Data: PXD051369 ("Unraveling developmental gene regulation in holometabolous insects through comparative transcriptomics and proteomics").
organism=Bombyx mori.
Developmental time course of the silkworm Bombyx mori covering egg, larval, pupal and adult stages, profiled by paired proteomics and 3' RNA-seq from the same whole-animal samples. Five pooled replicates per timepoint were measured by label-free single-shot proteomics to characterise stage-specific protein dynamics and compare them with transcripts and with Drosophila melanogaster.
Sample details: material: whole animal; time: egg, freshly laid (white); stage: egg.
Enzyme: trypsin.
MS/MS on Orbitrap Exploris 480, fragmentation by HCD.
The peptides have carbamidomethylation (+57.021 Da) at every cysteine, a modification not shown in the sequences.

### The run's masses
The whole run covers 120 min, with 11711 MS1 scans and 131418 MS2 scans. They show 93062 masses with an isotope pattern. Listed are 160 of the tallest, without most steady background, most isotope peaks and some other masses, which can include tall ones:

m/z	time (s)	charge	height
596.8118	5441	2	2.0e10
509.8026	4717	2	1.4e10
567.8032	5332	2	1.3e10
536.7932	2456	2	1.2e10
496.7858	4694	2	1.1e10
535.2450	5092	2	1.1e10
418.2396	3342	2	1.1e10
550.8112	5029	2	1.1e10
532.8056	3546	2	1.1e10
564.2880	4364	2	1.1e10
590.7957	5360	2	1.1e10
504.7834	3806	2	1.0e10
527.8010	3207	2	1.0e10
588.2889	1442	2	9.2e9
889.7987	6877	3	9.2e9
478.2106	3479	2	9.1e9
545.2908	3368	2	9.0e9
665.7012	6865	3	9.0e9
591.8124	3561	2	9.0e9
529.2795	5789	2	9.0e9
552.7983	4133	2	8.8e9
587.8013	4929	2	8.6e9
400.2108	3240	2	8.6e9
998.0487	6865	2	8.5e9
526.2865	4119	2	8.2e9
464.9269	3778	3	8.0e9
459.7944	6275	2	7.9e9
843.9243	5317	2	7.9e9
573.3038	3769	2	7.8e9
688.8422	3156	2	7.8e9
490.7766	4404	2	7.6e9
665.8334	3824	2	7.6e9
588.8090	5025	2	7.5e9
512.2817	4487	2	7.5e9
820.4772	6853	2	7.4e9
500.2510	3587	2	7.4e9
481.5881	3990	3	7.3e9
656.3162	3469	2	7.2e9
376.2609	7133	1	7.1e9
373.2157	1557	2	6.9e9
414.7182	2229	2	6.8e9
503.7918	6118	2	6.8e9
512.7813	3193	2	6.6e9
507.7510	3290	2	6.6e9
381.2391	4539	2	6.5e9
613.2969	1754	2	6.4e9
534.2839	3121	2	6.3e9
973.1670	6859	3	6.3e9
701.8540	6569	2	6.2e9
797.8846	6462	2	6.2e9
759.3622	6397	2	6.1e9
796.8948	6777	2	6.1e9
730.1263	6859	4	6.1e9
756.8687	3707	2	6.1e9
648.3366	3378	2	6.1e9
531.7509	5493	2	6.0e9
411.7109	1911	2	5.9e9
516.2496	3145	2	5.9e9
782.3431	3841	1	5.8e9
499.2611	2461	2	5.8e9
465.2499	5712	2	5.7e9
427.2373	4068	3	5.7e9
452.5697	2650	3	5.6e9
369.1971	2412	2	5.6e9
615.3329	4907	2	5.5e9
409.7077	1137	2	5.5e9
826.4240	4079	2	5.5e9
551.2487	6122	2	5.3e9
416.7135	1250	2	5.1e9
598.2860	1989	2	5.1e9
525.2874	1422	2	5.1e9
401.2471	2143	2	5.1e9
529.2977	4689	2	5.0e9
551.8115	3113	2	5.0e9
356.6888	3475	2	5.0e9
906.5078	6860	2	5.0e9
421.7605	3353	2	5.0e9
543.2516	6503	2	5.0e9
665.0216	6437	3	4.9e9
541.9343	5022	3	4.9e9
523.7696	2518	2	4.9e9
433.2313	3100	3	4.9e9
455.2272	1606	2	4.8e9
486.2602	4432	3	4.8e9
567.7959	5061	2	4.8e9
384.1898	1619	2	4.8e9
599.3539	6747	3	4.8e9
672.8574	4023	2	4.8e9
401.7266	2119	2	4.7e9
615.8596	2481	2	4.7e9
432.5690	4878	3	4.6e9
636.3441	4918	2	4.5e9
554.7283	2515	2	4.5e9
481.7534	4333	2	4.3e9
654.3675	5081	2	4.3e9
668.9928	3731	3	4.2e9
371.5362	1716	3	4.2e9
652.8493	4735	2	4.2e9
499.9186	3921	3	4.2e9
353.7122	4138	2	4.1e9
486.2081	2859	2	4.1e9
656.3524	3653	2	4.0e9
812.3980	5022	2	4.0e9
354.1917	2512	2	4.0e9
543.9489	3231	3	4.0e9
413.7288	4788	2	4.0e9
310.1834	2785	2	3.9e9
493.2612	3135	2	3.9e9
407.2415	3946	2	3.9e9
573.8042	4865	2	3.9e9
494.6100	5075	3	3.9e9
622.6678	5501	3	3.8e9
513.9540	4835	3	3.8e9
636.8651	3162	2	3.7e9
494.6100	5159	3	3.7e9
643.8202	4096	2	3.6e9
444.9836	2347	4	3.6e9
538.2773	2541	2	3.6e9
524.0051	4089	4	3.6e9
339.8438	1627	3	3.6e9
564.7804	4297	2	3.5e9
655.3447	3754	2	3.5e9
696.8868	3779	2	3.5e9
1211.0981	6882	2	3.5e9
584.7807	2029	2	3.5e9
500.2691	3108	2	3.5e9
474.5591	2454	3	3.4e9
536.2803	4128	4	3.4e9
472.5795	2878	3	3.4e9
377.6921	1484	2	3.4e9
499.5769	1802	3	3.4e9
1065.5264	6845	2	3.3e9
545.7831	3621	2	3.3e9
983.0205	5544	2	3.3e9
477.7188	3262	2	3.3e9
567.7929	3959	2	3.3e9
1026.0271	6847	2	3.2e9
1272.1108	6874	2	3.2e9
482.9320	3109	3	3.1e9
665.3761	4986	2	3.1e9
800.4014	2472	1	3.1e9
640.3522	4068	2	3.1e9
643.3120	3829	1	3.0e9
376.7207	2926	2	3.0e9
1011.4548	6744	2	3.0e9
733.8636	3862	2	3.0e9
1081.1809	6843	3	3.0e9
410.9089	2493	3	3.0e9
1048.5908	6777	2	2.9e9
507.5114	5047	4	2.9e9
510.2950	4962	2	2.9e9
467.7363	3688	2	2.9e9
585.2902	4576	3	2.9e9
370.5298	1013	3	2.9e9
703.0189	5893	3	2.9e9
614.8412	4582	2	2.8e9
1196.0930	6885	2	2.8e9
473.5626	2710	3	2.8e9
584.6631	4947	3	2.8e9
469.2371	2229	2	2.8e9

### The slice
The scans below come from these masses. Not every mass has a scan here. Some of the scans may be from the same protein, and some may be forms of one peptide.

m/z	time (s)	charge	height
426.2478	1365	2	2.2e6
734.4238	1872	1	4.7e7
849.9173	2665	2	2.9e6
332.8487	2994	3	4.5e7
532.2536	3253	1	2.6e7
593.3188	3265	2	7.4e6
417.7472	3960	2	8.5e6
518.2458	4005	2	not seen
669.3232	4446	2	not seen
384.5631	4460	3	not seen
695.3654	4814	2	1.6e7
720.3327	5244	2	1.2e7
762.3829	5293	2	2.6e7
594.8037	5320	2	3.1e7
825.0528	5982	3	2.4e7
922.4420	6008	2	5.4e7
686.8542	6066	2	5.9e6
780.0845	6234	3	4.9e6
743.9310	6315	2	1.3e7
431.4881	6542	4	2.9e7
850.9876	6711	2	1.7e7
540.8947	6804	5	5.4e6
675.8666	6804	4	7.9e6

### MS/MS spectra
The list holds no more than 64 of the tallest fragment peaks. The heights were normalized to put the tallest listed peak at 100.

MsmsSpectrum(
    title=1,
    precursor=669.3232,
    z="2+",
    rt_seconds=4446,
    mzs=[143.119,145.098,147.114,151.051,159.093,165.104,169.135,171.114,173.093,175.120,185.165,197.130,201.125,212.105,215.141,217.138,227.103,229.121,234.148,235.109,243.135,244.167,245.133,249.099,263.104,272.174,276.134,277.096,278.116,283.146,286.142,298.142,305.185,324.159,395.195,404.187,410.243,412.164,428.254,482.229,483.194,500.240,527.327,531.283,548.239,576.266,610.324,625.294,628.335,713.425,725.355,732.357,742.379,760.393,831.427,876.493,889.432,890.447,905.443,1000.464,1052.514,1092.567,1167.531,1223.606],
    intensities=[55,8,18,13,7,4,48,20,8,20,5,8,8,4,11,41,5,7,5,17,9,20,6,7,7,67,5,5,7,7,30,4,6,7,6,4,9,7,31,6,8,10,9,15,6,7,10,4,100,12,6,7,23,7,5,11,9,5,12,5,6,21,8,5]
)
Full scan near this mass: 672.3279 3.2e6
Best candidate: GIDFYNPPEASK
Assignment confidence: 99%
From: Serpin domain-containing protein (693100, A0A8R2QXL9)
Identified fragments: y6 (628.335) | a2 (143.119) | b3 (286.142) | y7 (742.379) | b2 (171.114) | y1 (147.114) | y5 (531.283) | y8 (905.443) | y6-H2O (610.324) | y10 (1167.531) | internal PPE (324.159) | y9 (1052.514) | internal PPEA (395.195) | internal PPEAS (482.229) | y3 (305.185) | y7-NH3 (725.355) | y2 (234.148) | internal PEA (298.142)

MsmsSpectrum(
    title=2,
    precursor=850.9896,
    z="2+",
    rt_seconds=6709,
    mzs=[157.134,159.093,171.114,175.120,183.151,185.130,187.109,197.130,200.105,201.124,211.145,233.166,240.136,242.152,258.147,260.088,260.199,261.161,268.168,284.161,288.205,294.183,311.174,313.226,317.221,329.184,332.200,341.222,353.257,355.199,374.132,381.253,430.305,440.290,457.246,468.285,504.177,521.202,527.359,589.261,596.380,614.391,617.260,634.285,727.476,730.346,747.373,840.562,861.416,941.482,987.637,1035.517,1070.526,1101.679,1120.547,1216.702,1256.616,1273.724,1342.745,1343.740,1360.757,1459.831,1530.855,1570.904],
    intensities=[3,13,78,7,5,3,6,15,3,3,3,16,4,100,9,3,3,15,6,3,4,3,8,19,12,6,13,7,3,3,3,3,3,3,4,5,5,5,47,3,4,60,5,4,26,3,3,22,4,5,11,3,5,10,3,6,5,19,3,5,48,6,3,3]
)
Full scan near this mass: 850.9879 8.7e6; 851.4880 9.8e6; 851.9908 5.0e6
Best candidate: VAAVSGDNFLISPLGLK
Assignment confidence: 99%
From: Serpin domain-containing protein (693100, A0A8R2QXL9)
Identified fragments: b3 (242.152) | b2 (171.114) | y6 (614.391) | y13 (1360.757) | y5 (527.359) | y7 (727.476) | y8 (840.562) | y12 (1273.724) | a4 (313.226) | internal FL-CO (233.166) | internal FL (261.161) | y3 (317.221) | y9 (987.637) | y10 (1101.679) | internal AVS (258.147) | b4 (341.222) | internal AAVS (329.184) | y11 (1216.702) | internal VS (187.109) | y14 (1459.831) | internal PLG (268.168) | y13-NH3 (1343.740) | internal PL-CO (183.151) | internal AVS-H2O (240.136) | y6-H2O (596.380) | b9 (861.416) | y15 (1530.855) | internal PLGL (381.253) | y13-H2O (1342.745) | internal SPLG (355.199) | y2 (260.199) | internal SGDN (374.132) | internal PL (211.145) | internal SGD (260.088) | y4 (430.305) | internal IS (201.124)

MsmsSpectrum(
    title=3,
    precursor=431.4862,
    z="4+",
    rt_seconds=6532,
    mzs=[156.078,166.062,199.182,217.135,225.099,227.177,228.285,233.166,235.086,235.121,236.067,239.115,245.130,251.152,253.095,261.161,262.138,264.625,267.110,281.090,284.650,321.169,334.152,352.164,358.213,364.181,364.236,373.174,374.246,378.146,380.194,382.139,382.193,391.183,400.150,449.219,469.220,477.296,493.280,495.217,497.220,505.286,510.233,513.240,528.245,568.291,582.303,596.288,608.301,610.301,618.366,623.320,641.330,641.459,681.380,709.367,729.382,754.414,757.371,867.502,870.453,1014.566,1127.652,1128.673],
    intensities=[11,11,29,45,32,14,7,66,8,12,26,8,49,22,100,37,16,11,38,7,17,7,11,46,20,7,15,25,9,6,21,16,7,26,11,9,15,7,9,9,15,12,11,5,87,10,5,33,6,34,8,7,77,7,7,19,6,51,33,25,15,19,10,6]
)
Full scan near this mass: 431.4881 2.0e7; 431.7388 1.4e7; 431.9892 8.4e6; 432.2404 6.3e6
Best candidate: VDHPFLFLILHEDK
Assignment confidence: 99%
From: Chymotrypsin inhibitor CI-8A (Q967V9)
Identified fragments: y4 (528.245) | y5 (641.330) | y6 (754.414) | b3 (352.164) | b5 (596.288) | y3 (391.183) | y7 (867.502) | y3-H2O (373.174) | internal LHE (380.194) | internal PFL (358.213) | b6 (709.367) | y8 (1014.566) | y2 (262.138) | internal HED (382.139) | internal DHPF (497.220) | internal ILH (364.236) | internal PFLF (505.286) | y4^2 (264.625) | b3-H2O (334.152) | y4-H2O (510.233) | y9 (1127.652) | a5 (568.291) | internal LFL (374.246) | b4 (449.219) | internal ILHE (493.280) | internal PFLFL (618.366) | y5^2 (321.169) | y5-H2O (623.320) | a6 (681.380) | internal HPF (382.193)

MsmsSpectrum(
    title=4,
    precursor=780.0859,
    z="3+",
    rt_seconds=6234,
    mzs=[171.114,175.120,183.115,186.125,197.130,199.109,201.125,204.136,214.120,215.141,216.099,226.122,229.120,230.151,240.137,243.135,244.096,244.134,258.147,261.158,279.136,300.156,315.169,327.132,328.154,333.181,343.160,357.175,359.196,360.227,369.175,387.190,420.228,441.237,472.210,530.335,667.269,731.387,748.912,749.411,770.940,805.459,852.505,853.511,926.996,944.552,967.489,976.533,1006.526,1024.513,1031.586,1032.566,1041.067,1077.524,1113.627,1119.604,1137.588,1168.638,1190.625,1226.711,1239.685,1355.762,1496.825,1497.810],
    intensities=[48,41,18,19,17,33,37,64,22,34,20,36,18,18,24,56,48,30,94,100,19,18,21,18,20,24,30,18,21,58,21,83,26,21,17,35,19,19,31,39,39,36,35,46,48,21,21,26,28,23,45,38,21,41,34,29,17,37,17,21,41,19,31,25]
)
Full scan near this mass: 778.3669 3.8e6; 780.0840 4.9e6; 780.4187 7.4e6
Best candidate: SGIEVNEIGSIAHSATEIGIVNK
Assignment confidence: 99%
From: Serpin domain-containing protein (693100, A0A8R2QXL9)
Identified fragments: y2 (261.158) | b3 (258.147) | b4 (387.190) | y3 (360.227) | y18^2 (926.996) | y10 (1031.586) | y12 (1239.685) | y15^2+i (749.411) | y11 (1168.638) | y16^2 (805.459) | y5 (530.335) | y15^2 (748.912) | y15 (1496.825) | y2-NH3 (244.134) | y19^2 (976.533) | b3-H2O (240.137) | a4 (359.196) | y9 (944.552) | y20^2 (1041.067) | b4-H2O (369.175) | a3 (230.151) | internal GIE (300.156) | internal EVNE (472.210)

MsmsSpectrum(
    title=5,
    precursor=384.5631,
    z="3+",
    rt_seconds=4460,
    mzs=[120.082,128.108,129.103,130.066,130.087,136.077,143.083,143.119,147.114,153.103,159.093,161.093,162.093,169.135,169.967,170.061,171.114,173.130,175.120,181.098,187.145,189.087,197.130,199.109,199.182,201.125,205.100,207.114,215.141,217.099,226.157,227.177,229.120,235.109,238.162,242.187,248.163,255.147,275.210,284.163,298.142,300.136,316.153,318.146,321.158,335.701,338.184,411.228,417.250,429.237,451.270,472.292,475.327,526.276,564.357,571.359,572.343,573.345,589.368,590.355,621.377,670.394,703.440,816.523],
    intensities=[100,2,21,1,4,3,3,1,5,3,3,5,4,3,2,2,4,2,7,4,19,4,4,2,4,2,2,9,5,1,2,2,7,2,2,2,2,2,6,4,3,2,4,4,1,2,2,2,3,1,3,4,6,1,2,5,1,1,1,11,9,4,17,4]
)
Best candidate: FSTIIDSLKK
Assignment confidence: 99%
From: Serpin domain-containing protein (693100, A0A8R2QXL9)
Identified fragments: imm F (120.082) | y1-H2O (129.103) | internal TI-CO (187.145) | y6 (703.440) | y5 (590.355) | a2 (207.114) | internal ID (229.120) | y4 (475.327) | y2 (275.210) | y1 (147.114) | internal TI (215.141) | internal ST-CO (161.093) | y7 (816.523) | b3-H2O (318.146) | internal ST (189.087) | internal II-CO (199.182) | internal IDS (316.153) | y1-NH3 (130.087) | internal TI-H2O (197.130) | internal IDS-H2O (298.142) | b2 (235.109) | internal SL (201.125) | internal II (227.177) | internal LK (242.187) | internal SL-CO (173.130) | b2-H2O (217.099) | y5-H2O (572.343) | internal IIDS (429.237)

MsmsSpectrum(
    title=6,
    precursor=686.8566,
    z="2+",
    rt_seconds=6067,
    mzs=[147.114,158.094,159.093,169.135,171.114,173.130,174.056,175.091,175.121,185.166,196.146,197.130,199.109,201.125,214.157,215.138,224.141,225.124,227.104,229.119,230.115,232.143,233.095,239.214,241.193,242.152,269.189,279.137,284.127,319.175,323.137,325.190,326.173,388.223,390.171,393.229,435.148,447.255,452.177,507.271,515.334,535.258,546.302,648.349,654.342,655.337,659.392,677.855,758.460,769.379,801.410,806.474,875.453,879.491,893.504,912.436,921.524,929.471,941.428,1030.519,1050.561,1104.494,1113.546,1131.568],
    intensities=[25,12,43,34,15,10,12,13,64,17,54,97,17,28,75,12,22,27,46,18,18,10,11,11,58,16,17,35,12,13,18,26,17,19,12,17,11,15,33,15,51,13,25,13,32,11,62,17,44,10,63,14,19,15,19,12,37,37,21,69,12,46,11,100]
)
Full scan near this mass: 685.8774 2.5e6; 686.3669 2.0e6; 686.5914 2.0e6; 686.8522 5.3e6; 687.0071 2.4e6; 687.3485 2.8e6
Best candidate: [-17.0265]-QNPEYVLNLGSR
Assignment confidence: 90%
From: Serpin domain-containing protein (693100, A0A8R2QXL9)
Identified fragments: y1 (175.121) | y6 (659.392) | y7 (758.460) | y8 (921.524) | b4 (452.177) | y5 (546.302) | b8 (941.428) | b3 (323.137) | precursor-H2O^2 (677.855) | y3 (319.175) | y9 (1050.561) | y1-NH3 (158.094) | b4-NH3 (435.148)

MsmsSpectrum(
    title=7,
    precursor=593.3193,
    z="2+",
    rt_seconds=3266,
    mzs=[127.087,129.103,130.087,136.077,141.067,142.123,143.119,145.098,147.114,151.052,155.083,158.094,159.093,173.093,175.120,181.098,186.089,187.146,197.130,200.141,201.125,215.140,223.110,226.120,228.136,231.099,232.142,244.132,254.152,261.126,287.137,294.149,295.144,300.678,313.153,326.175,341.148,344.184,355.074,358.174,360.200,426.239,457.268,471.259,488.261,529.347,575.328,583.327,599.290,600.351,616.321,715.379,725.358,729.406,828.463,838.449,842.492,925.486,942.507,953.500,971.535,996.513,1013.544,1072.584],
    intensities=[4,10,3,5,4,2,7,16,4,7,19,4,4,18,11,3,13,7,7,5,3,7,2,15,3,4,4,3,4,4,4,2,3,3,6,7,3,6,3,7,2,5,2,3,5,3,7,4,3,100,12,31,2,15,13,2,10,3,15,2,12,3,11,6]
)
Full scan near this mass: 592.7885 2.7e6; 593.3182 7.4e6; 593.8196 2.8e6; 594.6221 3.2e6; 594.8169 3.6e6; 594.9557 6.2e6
Best candidate: ATANIDPNTLR
Assignment confidence: 99%
From: Serpin domain-containing protein (693100, A0A8R2QXL9)
Identified fragments: y5 (600.351) | y6 (715.379) | b2-H2O (155.083) | b2 (173.093) | a2 (145.098) | y8 (942.507) | b3-H2O (226.120) | internal AN (186.089) | y7 (828.463) | y9 (1013.544) | y1 (175.120) | internal TL-CO (187.146) | b4 (358.174) | internal TL-H2O (197.130) | internal IDP (326.175) | internal TL (215.140) | internal PNT (313.153) | internal PNTL (426.239) | internal NI-CO (200.141) | y5-NH3 (583.327) | internal TAN (287.137) | y1-NH3 (158.094) | b4-NH3 (341.148) | y5^2 (300.678) | b5 (471.259) | y9-NH3 (996.513) | y8-NH3 (925.486) | internal NI (228.136) | internal PNT-H2O (295.144) | b3 (244.132)

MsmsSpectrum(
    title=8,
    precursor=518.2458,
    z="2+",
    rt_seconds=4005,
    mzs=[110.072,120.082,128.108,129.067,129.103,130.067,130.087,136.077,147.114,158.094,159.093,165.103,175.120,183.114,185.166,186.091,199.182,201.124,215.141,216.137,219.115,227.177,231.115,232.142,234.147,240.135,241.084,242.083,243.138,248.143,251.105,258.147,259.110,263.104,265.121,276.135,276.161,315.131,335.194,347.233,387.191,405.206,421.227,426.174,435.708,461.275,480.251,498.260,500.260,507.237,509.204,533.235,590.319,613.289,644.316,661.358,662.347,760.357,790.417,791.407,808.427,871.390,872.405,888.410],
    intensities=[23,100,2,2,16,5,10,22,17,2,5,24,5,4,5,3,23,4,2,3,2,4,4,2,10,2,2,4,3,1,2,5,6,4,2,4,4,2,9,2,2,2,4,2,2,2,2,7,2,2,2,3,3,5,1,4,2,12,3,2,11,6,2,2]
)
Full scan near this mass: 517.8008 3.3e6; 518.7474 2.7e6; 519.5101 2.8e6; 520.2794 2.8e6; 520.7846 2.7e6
Best candidate: FQFDYTSK
Assignment confidence: 99%
From: Serpin domain-containing protein (693100, A0A8R2QXL9)
Identified fragments: imm F (120.082) | imm Y (136.077) | y1 (147.114) | y1-H2O (129.103) | y6 (760.357) | y2 (234.147) | y1-NH3 (130.087) | y3 (335.194) | y4 (498.260) | y7-NH3 (871.390) | b2-NH3 (259.110) | y5 (613.289) | b2 (276.135) | internal FD (263.104) | y2-H2O (216.137) | y7 (888.410) | y4-H2O (480.251) | internal YT (265.121) | y7-H2O^2 (435.708) | a2 (248.143)

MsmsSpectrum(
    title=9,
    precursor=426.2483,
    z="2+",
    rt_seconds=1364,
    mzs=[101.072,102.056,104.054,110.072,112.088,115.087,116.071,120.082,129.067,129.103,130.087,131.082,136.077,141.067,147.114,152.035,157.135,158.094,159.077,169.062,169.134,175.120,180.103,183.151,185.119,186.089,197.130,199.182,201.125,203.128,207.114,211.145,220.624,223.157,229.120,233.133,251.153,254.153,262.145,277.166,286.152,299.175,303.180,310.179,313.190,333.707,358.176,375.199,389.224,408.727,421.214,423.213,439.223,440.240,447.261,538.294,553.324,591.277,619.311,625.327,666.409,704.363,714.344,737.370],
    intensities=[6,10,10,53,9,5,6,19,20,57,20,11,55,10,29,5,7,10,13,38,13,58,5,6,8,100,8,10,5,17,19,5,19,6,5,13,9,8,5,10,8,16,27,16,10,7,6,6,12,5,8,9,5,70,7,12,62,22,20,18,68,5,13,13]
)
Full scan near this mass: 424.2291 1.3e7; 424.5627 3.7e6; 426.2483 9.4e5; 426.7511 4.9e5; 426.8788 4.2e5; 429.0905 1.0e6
Best candidate: GQLLHQR
Assignment confidence: 98%
From: Serpin domain-containing protein (693100, A0A8R2QXL9)
Identified fragments: b2 (186.089) | y3 (440.240) | y5 (666.409) | y4 (553.324) | y1 (175.120) | imm H (110.072) | b2-NH3 (169.062) | y2 (303.180) | b3 (299.175) | y6-NH3^2 (389.224) | a2 (158.094) | y4^2 (277.166) | y3-NH3 (423.213) | imm R-NH3 (112.088) | internal LH (251.153) | y2-NH3 (286.152) | y5^2 (333.707) | internal LH-CO (223.157) | imm Q (101.072)

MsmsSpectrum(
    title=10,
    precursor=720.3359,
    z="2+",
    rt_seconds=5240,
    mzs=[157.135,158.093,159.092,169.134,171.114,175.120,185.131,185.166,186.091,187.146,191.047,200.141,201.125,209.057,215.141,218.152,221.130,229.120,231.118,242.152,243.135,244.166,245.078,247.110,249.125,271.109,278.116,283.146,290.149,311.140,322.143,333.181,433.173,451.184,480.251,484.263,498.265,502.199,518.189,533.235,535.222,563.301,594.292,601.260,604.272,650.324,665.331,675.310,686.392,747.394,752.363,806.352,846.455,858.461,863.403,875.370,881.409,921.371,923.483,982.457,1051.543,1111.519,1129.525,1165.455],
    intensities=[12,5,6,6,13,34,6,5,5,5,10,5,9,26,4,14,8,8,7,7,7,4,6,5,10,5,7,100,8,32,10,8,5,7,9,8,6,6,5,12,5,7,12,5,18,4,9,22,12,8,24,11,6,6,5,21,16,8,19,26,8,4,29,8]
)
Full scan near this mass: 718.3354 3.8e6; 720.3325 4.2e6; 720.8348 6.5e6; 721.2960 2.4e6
Best candidate: FYFTESANFDAK
Assignment confidence: 90%
From: Serpin domain-containing protein (693100, A0A8R2QXL9)
Identified fragments: a2 (283.146) | b2 (311.140) | y10 (1129.525) | y9 (982.457) | y7 (752.363) | y8 (881.409) | y2 (218.152) | y5 (594.292) | y4 (480.251) | y2-NH3 (201.125) | y6 (665.331) | y3 (333.181) | y8-H2O (863.403) | y2-H2O (200.141) | y10-H2O (1111.519)

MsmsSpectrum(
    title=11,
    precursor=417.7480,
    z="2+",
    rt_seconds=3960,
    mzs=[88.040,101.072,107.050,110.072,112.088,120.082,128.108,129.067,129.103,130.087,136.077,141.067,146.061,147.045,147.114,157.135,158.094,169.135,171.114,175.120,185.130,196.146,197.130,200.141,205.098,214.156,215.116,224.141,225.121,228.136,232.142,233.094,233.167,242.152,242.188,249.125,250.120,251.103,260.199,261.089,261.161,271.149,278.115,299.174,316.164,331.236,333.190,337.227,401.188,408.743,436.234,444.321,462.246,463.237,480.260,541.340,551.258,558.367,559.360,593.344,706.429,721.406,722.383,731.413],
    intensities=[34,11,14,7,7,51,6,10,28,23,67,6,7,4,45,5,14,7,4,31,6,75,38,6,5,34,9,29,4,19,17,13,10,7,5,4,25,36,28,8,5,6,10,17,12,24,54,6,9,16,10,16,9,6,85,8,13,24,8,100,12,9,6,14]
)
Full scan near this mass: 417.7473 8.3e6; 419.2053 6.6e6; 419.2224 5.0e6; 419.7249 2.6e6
Best candidate: QLLFTGR
Assignment confidence: 99%
From: Serpin domain-containing protein (693100, A0A8R2QXL9)
Identified fragments: y5 (593.344) | y4 (480.260) | y3 (333.190) | imm F (120.082) | a2 (214.156) | y1 (175.120) | b2-H2O (224.141) | y2 (232.142) | precursor-H2O^2 (408.743) | y1-NH3 (158.094) | y6 (706.429) | y3-NH3 (316.164) | a1 (101.072) | internal LF-CO (233.167) | y2-NH3 (215.116) | y4-H2O (462.246) | b2 (242.152) | imm R-NH3 (112.088) | y4-NH3 (463.237) | b3-H2O (337.227) | internal LF (261.161) | internal FT (249.125)

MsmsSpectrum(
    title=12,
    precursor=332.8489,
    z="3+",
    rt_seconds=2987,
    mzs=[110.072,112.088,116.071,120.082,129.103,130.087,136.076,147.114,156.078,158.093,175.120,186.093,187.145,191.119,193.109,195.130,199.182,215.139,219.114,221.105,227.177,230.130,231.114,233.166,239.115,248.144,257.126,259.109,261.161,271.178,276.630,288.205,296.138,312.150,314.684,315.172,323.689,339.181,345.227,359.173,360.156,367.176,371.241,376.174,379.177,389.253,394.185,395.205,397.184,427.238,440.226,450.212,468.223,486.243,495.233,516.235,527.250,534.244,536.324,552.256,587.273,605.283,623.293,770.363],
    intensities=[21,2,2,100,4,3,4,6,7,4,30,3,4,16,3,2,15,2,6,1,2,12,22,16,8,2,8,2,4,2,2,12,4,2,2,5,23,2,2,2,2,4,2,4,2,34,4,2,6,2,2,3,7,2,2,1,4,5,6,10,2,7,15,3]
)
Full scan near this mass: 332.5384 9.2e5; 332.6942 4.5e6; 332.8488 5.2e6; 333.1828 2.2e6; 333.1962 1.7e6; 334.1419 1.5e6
Best candidate: ILFAGTHTH
Assignment confidence: 99%
From: Chymotrypsin inhibitor CI-8A (Q967V9)
Identified fragments: imm F (120.082) | imm H (110.072) | internal FA-CO (191.119) | internal LF-CO (233.166) | y6 (623.293) | a2 (199.182) | y5 (552.256) | y2-H2O (239.115) | y2 (257.126) | y1 (156.078) | y6-H2O (605.283) | internal GTHT (397.184) | internal FA (219.114) | y5-H2O (534.244) | internal LF (261.161) | y3 (394.185) | internal AGTH (367.176) | y3-H2O (376.174) | internal GTH (296.138) | y7 (770.363) | b2 (227.177) | y5^2 (276.630) | y4 (495.233) | y6^2 (312.150)

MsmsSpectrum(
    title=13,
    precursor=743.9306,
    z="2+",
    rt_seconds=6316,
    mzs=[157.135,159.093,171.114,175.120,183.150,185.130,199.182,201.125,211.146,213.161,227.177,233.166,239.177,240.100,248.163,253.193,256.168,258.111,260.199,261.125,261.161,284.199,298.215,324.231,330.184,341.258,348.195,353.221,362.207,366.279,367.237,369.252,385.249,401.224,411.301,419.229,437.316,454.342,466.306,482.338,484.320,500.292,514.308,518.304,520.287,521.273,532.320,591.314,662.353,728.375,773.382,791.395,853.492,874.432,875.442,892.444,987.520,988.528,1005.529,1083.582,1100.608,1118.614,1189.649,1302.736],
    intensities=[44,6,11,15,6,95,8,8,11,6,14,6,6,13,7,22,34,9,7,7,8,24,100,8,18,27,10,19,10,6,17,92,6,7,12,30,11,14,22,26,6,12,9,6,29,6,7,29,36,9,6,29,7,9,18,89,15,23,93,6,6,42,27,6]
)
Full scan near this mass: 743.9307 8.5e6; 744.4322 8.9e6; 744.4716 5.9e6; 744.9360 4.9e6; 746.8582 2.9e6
Best candidate: LALAILTEAATGNTK
Assignment confidence: 99%
From: Serpin domain-containing protein (693100, A0A8R2QXL9)
Identified fragments: b3 (298.215) | b2 (185.130) | y10 (1005.529) | b4 (369.252) | y9 (892.444) | a2 (157.135) | y11 (1118.614) | y7 (662.353) | internal ALA (256.168) | y4 (419.229) | y8 (791.395) | y6 (591.314) | y12 (1189.649) | a4 (341.258) | b5 (482.338) | y10-H2O (987.520) | internal IL (227.177) | a5 (454.342) | internal LAIL (411.301) | y3 (362.207) | y9-H2O (874.432) | internal IL-CO (199.182) | y2 (248.163) | y13 (1302.736) | y11-H2O (1100.608) | y8-H2O (773.382)

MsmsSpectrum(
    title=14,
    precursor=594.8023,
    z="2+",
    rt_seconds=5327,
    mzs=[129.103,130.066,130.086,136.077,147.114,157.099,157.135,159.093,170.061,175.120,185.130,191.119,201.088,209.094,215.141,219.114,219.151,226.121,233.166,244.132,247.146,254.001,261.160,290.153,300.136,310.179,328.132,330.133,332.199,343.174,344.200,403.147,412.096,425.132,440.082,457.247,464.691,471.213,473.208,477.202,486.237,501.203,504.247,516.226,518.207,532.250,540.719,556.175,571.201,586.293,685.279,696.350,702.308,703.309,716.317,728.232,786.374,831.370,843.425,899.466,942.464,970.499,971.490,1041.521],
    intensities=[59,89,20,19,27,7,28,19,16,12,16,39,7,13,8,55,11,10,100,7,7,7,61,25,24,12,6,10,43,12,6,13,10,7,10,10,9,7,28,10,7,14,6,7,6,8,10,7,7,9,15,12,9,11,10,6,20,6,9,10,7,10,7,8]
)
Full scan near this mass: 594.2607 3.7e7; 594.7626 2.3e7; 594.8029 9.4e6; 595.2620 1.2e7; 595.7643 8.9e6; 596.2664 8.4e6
Best candidate: FAAIAEEFYK
Assignment confidence: 99%
From: Serpin domain-containing protein (693100, A0A8R2QXL9)
Identified fragments: y1-H2O (129.103) | b2 (219.114) | a2 (191.119) | y1 (147.114) | b3 (290.153) | y1-NH3 (130.086) | y6 (786.374) | imm Y (136.077) | y2 (310.179) | internal AEE (330.133) | y3 (457.247) | internal AEEF (477.202) | y8 (970.499) | y7 (899.466) | y4 (586.293)

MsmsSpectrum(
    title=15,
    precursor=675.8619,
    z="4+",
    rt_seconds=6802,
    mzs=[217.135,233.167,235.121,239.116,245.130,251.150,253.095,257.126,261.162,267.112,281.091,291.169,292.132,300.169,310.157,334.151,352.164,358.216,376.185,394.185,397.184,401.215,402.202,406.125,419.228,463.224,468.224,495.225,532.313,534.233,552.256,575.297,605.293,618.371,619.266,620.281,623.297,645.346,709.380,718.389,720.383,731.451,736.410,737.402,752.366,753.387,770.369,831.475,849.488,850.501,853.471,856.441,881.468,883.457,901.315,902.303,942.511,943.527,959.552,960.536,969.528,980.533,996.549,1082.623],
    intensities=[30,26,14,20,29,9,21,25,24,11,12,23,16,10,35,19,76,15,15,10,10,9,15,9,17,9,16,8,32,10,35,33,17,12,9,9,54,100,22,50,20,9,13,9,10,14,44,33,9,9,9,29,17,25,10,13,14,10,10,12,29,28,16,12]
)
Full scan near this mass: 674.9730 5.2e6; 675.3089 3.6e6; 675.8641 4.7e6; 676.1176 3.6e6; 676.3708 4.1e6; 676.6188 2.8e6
Against scan 3, this peptide measures about 977.50 Da heavier. The peaks in common include scan 3's b3 and b6. Shifted by that mass, divided by the ion's charge: that scan's y4^2 to 753.387 (y13^2 here).
Best candidate: VDHPFLFLILHEDKILFAGTHTH
Assignment confidence: 90%
From: Chymotrypsin inhibitor CI-8A (Q967V9)
Identified fragments: b3 (352.164) | y6 (623.297) | y7 (770.369) | y5 (552.256) | b8 (969.528) | b7 (856.441) | y2 (257.126) | y8 (883.457) | b6 (709.380) | y2-H2O (239.116) | b3-H2O (334.151) | y6-H2O (605.293) | y17^2 (996.549) | internal PFL (358.216) | y13^2 (753.387) | b9 (1082.623) | internal PFLFL (618.371) | y7-H2O (752.366) | y3 (394.185) | internal GTHT (397.184) | internal PFLFLI (731.451) | internal LHED (495.225)
Apparently also in the isolation window: MNCMEYAYQLWLQGSK [z=3] - y3 (291.169) | b3 (406.125) | y4 (419.228) | y5 (532.313) | y7 (831.475)

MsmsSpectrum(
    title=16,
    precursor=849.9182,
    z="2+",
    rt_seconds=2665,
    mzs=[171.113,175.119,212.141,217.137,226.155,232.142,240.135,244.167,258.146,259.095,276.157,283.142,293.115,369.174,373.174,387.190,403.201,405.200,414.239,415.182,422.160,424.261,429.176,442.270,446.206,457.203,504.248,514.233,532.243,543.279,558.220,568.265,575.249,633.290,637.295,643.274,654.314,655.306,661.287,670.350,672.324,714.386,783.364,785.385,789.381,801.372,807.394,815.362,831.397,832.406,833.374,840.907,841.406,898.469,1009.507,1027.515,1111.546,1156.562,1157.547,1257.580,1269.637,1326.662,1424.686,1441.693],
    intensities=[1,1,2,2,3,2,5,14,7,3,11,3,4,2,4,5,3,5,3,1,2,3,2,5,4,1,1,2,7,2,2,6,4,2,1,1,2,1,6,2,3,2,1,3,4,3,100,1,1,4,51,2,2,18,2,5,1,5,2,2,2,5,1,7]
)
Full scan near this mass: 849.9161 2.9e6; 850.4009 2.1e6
Best candidate: unidentified

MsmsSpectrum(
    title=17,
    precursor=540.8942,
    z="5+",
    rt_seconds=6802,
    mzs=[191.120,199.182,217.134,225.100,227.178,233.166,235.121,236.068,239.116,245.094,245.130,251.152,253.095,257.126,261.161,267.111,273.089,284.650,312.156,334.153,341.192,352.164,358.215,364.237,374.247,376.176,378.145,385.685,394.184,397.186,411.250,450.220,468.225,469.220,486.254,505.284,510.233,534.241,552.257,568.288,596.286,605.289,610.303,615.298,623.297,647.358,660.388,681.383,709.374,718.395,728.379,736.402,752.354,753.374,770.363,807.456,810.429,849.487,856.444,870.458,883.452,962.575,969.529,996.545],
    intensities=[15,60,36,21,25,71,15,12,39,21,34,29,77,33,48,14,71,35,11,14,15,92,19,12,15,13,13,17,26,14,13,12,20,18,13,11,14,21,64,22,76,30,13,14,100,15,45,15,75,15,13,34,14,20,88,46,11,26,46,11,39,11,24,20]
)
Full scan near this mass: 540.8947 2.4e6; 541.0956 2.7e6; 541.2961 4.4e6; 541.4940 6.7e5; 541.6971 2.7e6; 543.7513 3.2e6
Same neutral mass as scan 15, in a different charge state and at about the same time. The peaks in common include scan 15's b8, y2, y3, y5, y6, y7, y8 and y13^2.
Best candidate: VDHPFLFLILHEDKILFAGTHTH
Assignment confidence: 99%
From: Chymotrypsin inhibitor CI-8A (Q967V9)
Identified fragments: y6 (623.297) | b3 (352.164) | y7 (770.363) | internal DH (253.095) | b5 (596.286) | b6 (709.374) | internal FL-CO (233.166) | y5 (552.257) | internal LI-CO (199.182) | internal FL (261.161) | b7 (856.444) | y8 (883.452) | y2-H2O (239.116) | internal PF-CO (217.134) | internal PF (245.130) | y2 (257.126) | y6-H2O (605.289) | internal LH (251.152) | y3 (394.184) | internal LI (227.178) | b8 (969.529) | y5-H2O (534.241) | internal DH-CO (225.100) | y13^2 (753.374) | y9 (996.545) | internal PFL (358.215) | y7^2 (385.685) | internal LFL (374.247) | internal HP (235.121) | y7-H2O (752.354) | internal HEDK (510.233) | b3-H2O (334.153) | internal HE (267.111) | internal GTHT (397.186) | y3-H2O (376.176) | internal ILH (364.237) | y6^2 (312.156) | internal PFLF (505.284)

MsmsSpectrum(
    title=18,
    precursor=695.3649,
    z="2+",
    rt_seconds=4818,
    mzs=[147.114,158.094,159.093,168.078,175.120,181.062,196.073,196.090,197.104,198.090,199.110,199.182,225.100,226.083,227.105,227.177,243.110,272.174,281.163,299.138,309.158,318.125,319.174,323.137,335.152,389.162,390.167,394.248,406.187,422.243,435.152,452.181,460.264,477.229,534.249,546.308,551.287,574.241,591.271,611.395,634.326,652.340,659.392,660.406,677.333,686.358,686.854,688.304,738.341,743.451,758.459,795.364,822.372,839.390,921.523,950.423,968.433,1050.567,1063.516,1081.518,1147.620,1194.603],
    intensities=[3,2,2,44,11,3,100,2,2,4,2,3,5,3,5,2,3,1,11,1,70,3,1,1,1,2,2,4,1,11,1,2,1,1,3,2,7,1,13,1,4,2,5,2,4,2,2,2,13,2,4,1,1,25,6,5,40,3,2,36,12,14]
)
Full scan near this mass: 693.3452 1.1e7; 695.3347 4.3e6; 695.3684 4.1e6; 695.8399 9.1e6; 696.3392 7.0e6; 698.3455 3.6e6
Against scan 6, this peptide measures about 17.02 Da heavier. The peaks in common include that scan's y1, y3, y5, y6, y7, y8 and y9.
Best candidate: QNPEYVLNLGSR
Assignment confidence: 90%
From: Serpin domain-containing protein (693100, A0A8R2QXL9)
Identified fragments: y10 (1147.620) | y1 (175.120) | y8 (921.523) | y6 (659.392) | b2-H2O (225.100) | y7 (758.459) | b2 (243.110) | b2-NH3 (226.083) | y9 (1050.567) | y5 (546.308) | y1-NH3 (158.094) | b4-NH3 (452.181) | precursor-NH3^2 (686.854) | precursor-H2O^2 (686.358) | b3-NH3 (323.137) | y3 (319.174)

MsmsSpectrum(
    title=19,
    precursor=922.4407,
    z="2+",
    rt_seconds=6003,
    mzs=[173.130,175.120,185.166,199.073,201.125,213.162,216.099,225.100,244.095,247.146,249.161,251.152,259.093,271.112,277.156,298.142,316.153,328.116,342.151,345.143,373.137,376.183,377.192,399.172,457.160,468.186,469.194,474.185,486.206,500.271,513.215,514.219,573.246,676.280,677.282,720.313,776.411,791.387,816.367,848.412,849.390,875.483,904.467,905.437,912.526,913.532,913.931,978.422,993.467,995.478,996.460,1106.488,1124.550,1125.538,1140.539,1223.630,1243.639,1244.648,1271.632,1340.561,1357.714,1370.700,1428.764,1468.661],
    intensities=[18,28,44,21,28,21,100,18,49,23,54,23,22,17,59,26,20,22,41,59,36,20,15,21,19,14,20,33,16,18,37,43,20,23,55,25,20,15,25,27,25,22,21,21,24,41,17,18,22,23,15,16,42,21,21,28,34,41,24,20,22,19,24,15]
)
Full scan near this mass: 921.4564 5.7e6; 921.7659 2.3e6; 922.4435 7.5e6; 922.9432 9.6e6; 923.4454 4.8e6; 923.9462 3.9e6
Best candidate: not identified

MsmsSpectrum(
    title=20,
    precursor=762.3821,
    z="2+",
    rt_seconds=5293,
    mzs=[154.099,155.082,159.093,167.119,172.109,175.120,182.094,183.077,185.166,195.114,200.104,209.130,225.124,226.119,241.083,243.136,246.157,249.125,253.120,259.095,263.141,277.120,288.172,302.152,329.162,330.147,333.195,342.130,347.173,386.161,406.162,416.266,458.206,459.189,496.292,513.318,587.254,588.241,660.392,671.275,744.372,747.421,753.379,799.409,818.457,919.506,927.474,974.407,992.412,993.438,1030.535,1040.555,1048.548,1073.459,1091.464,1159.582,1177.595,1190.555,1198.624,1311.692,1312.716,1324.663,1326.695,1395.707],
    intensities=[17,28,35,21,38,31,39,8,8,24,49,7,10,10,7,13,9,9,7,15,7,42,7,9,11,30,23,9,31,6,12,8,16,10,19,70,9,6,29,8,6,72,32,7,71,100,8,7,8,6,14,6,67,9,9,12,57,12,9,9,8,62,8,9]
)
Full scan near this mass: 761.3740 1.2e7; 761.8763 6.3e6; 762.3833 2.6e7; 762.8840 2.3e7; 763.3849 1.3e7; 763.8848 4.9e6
Best candidate: QAFEETASFPGLAR
Assignment confidence: 99%
From: Serpin domain-containing protein (693100, A0A8R2QXL9)
Identified fragments: y9 (919.506) | y7 (747.421) | y8 (818.457) | y5 (513.318) | y10 (1048.548) | y12 (1324.663) | y11 (1177.595) | b2 (200.104) | internal FE (277.120) | b2-H2O (182.094) | a2 (172.109) | precursor-H2O^2 (753.379) | y1 (175.120) | b3 (347.173) | b3-NH3 (330.147) | y6 (660.392) | internal PG (155.082) | y5-NH3 (496.292) | b4-H2O (458.206) | internal EE (259.095) | y10-H2O (1030.535) | internal FEE (406.162) | y11-H2O (1159.582) | b3-H2O (329.162) | b4-NH3 (459.189) | internal FPG (302.152) | y2 (246.157) | internal FE-CO (249.125) | b5-H2O (587.254) | y13 (1395.707) | b2-NH3 (183.077) | y4 (416.266) | internal EE-H2O (241.083) | b9-H2O (993.438)

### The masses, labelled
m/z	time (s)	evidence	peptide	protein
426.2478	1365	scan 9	GQLLHQR	Serpin domain-containing protein (A0A8R2QXL9)
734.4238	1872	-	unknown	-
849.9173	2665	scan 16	unknown	-
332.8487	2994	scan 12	ILFAGTHTH	Chymotrypsin inhibitor CI-8A (Q967V9)
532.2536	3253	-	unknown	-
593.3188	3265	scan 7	ATANIDPNTLR	Serpin domain-containing protein (A0A8R2QXL9)
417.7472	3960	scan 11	QLLFTGR	Serpin domain-containing protein (A0A8R2QXL9)
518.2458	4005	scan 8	FQFDYTSK	Serpin domain-containing protein (A0A8R2QXL9)
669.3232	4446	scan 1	GIDFYNPPEASK	Serpin domain-containing protein (A0A8R2QXL9)
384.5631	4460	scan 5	FSTIIDSLKK	Serpin domain-containing protein (A0A8R2QXL9)
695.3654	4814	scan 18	QNPEYVLNLGSR	Serpin domain-containing protein (A0A8R2QXL9)
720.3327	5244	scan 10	FYFTESANFDAK	Serpin domain-containing protein (A0A8R2QXL9)
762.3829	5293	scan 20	QAFEETASFPGLAR	Serpin domain-containing protein (A0A8R2QXL9)
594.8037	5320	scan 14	FAAIAEEFYK	Serpin domain-containing protein (A0A8R2QXL9)
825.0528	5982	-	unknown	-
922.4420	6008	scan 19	unknown	-
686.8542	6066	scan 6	[-17.0265]-QNPEYVLNLGSR	Serpin domain-containing protein (A0A8R2QXL9)
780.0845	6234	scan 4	SGIEVNEIGSIAHSATEIGIVNK	Serpin domain-containing protein (A0A8R2QXL9)
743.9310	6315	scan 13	LALAILTEAATGNTK	Serpin domain-containing protein (A0A8R2QXL9)
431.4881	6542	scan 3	VDHPFLFLILHEDK	Chymotrypsin inhibitor CI-8A (Q967V9)
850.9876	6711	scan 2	VAAVSGDNFLISPLGLK	Serpin domain-containing protein (A0A8R2QXL9)
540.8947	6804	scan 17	VDHPFLFLILHEDKILFAGTHTH	Chymotrypsin inhibitor CI-8A (Q967V9)
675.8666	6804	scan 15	VDHPFLFLILHEDKILFAGTHTH	Chymotrypsin inhibitor CI-8A (Q967V9)

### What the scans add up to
- Scans 1, 2, 4, 5, 6, 7, 8, 9, 10, 11, 13, 14, 18 and 20: 13 peptides of Serpin domain-containing protein (693100, A0A8R2QXL9). These scans cover residues 20-30, 92-123, 143-164, 177-186, 191-202, 275-286, 339-346, 358-378, 388-410 and 438-444 of its 873 residues.
- Scans 3, 12, 15 and 17: 3 peptides of Chymotrypsin inhibitor CI-8A (Q967V9). These scans cover residues 373-395 of its 395 residues.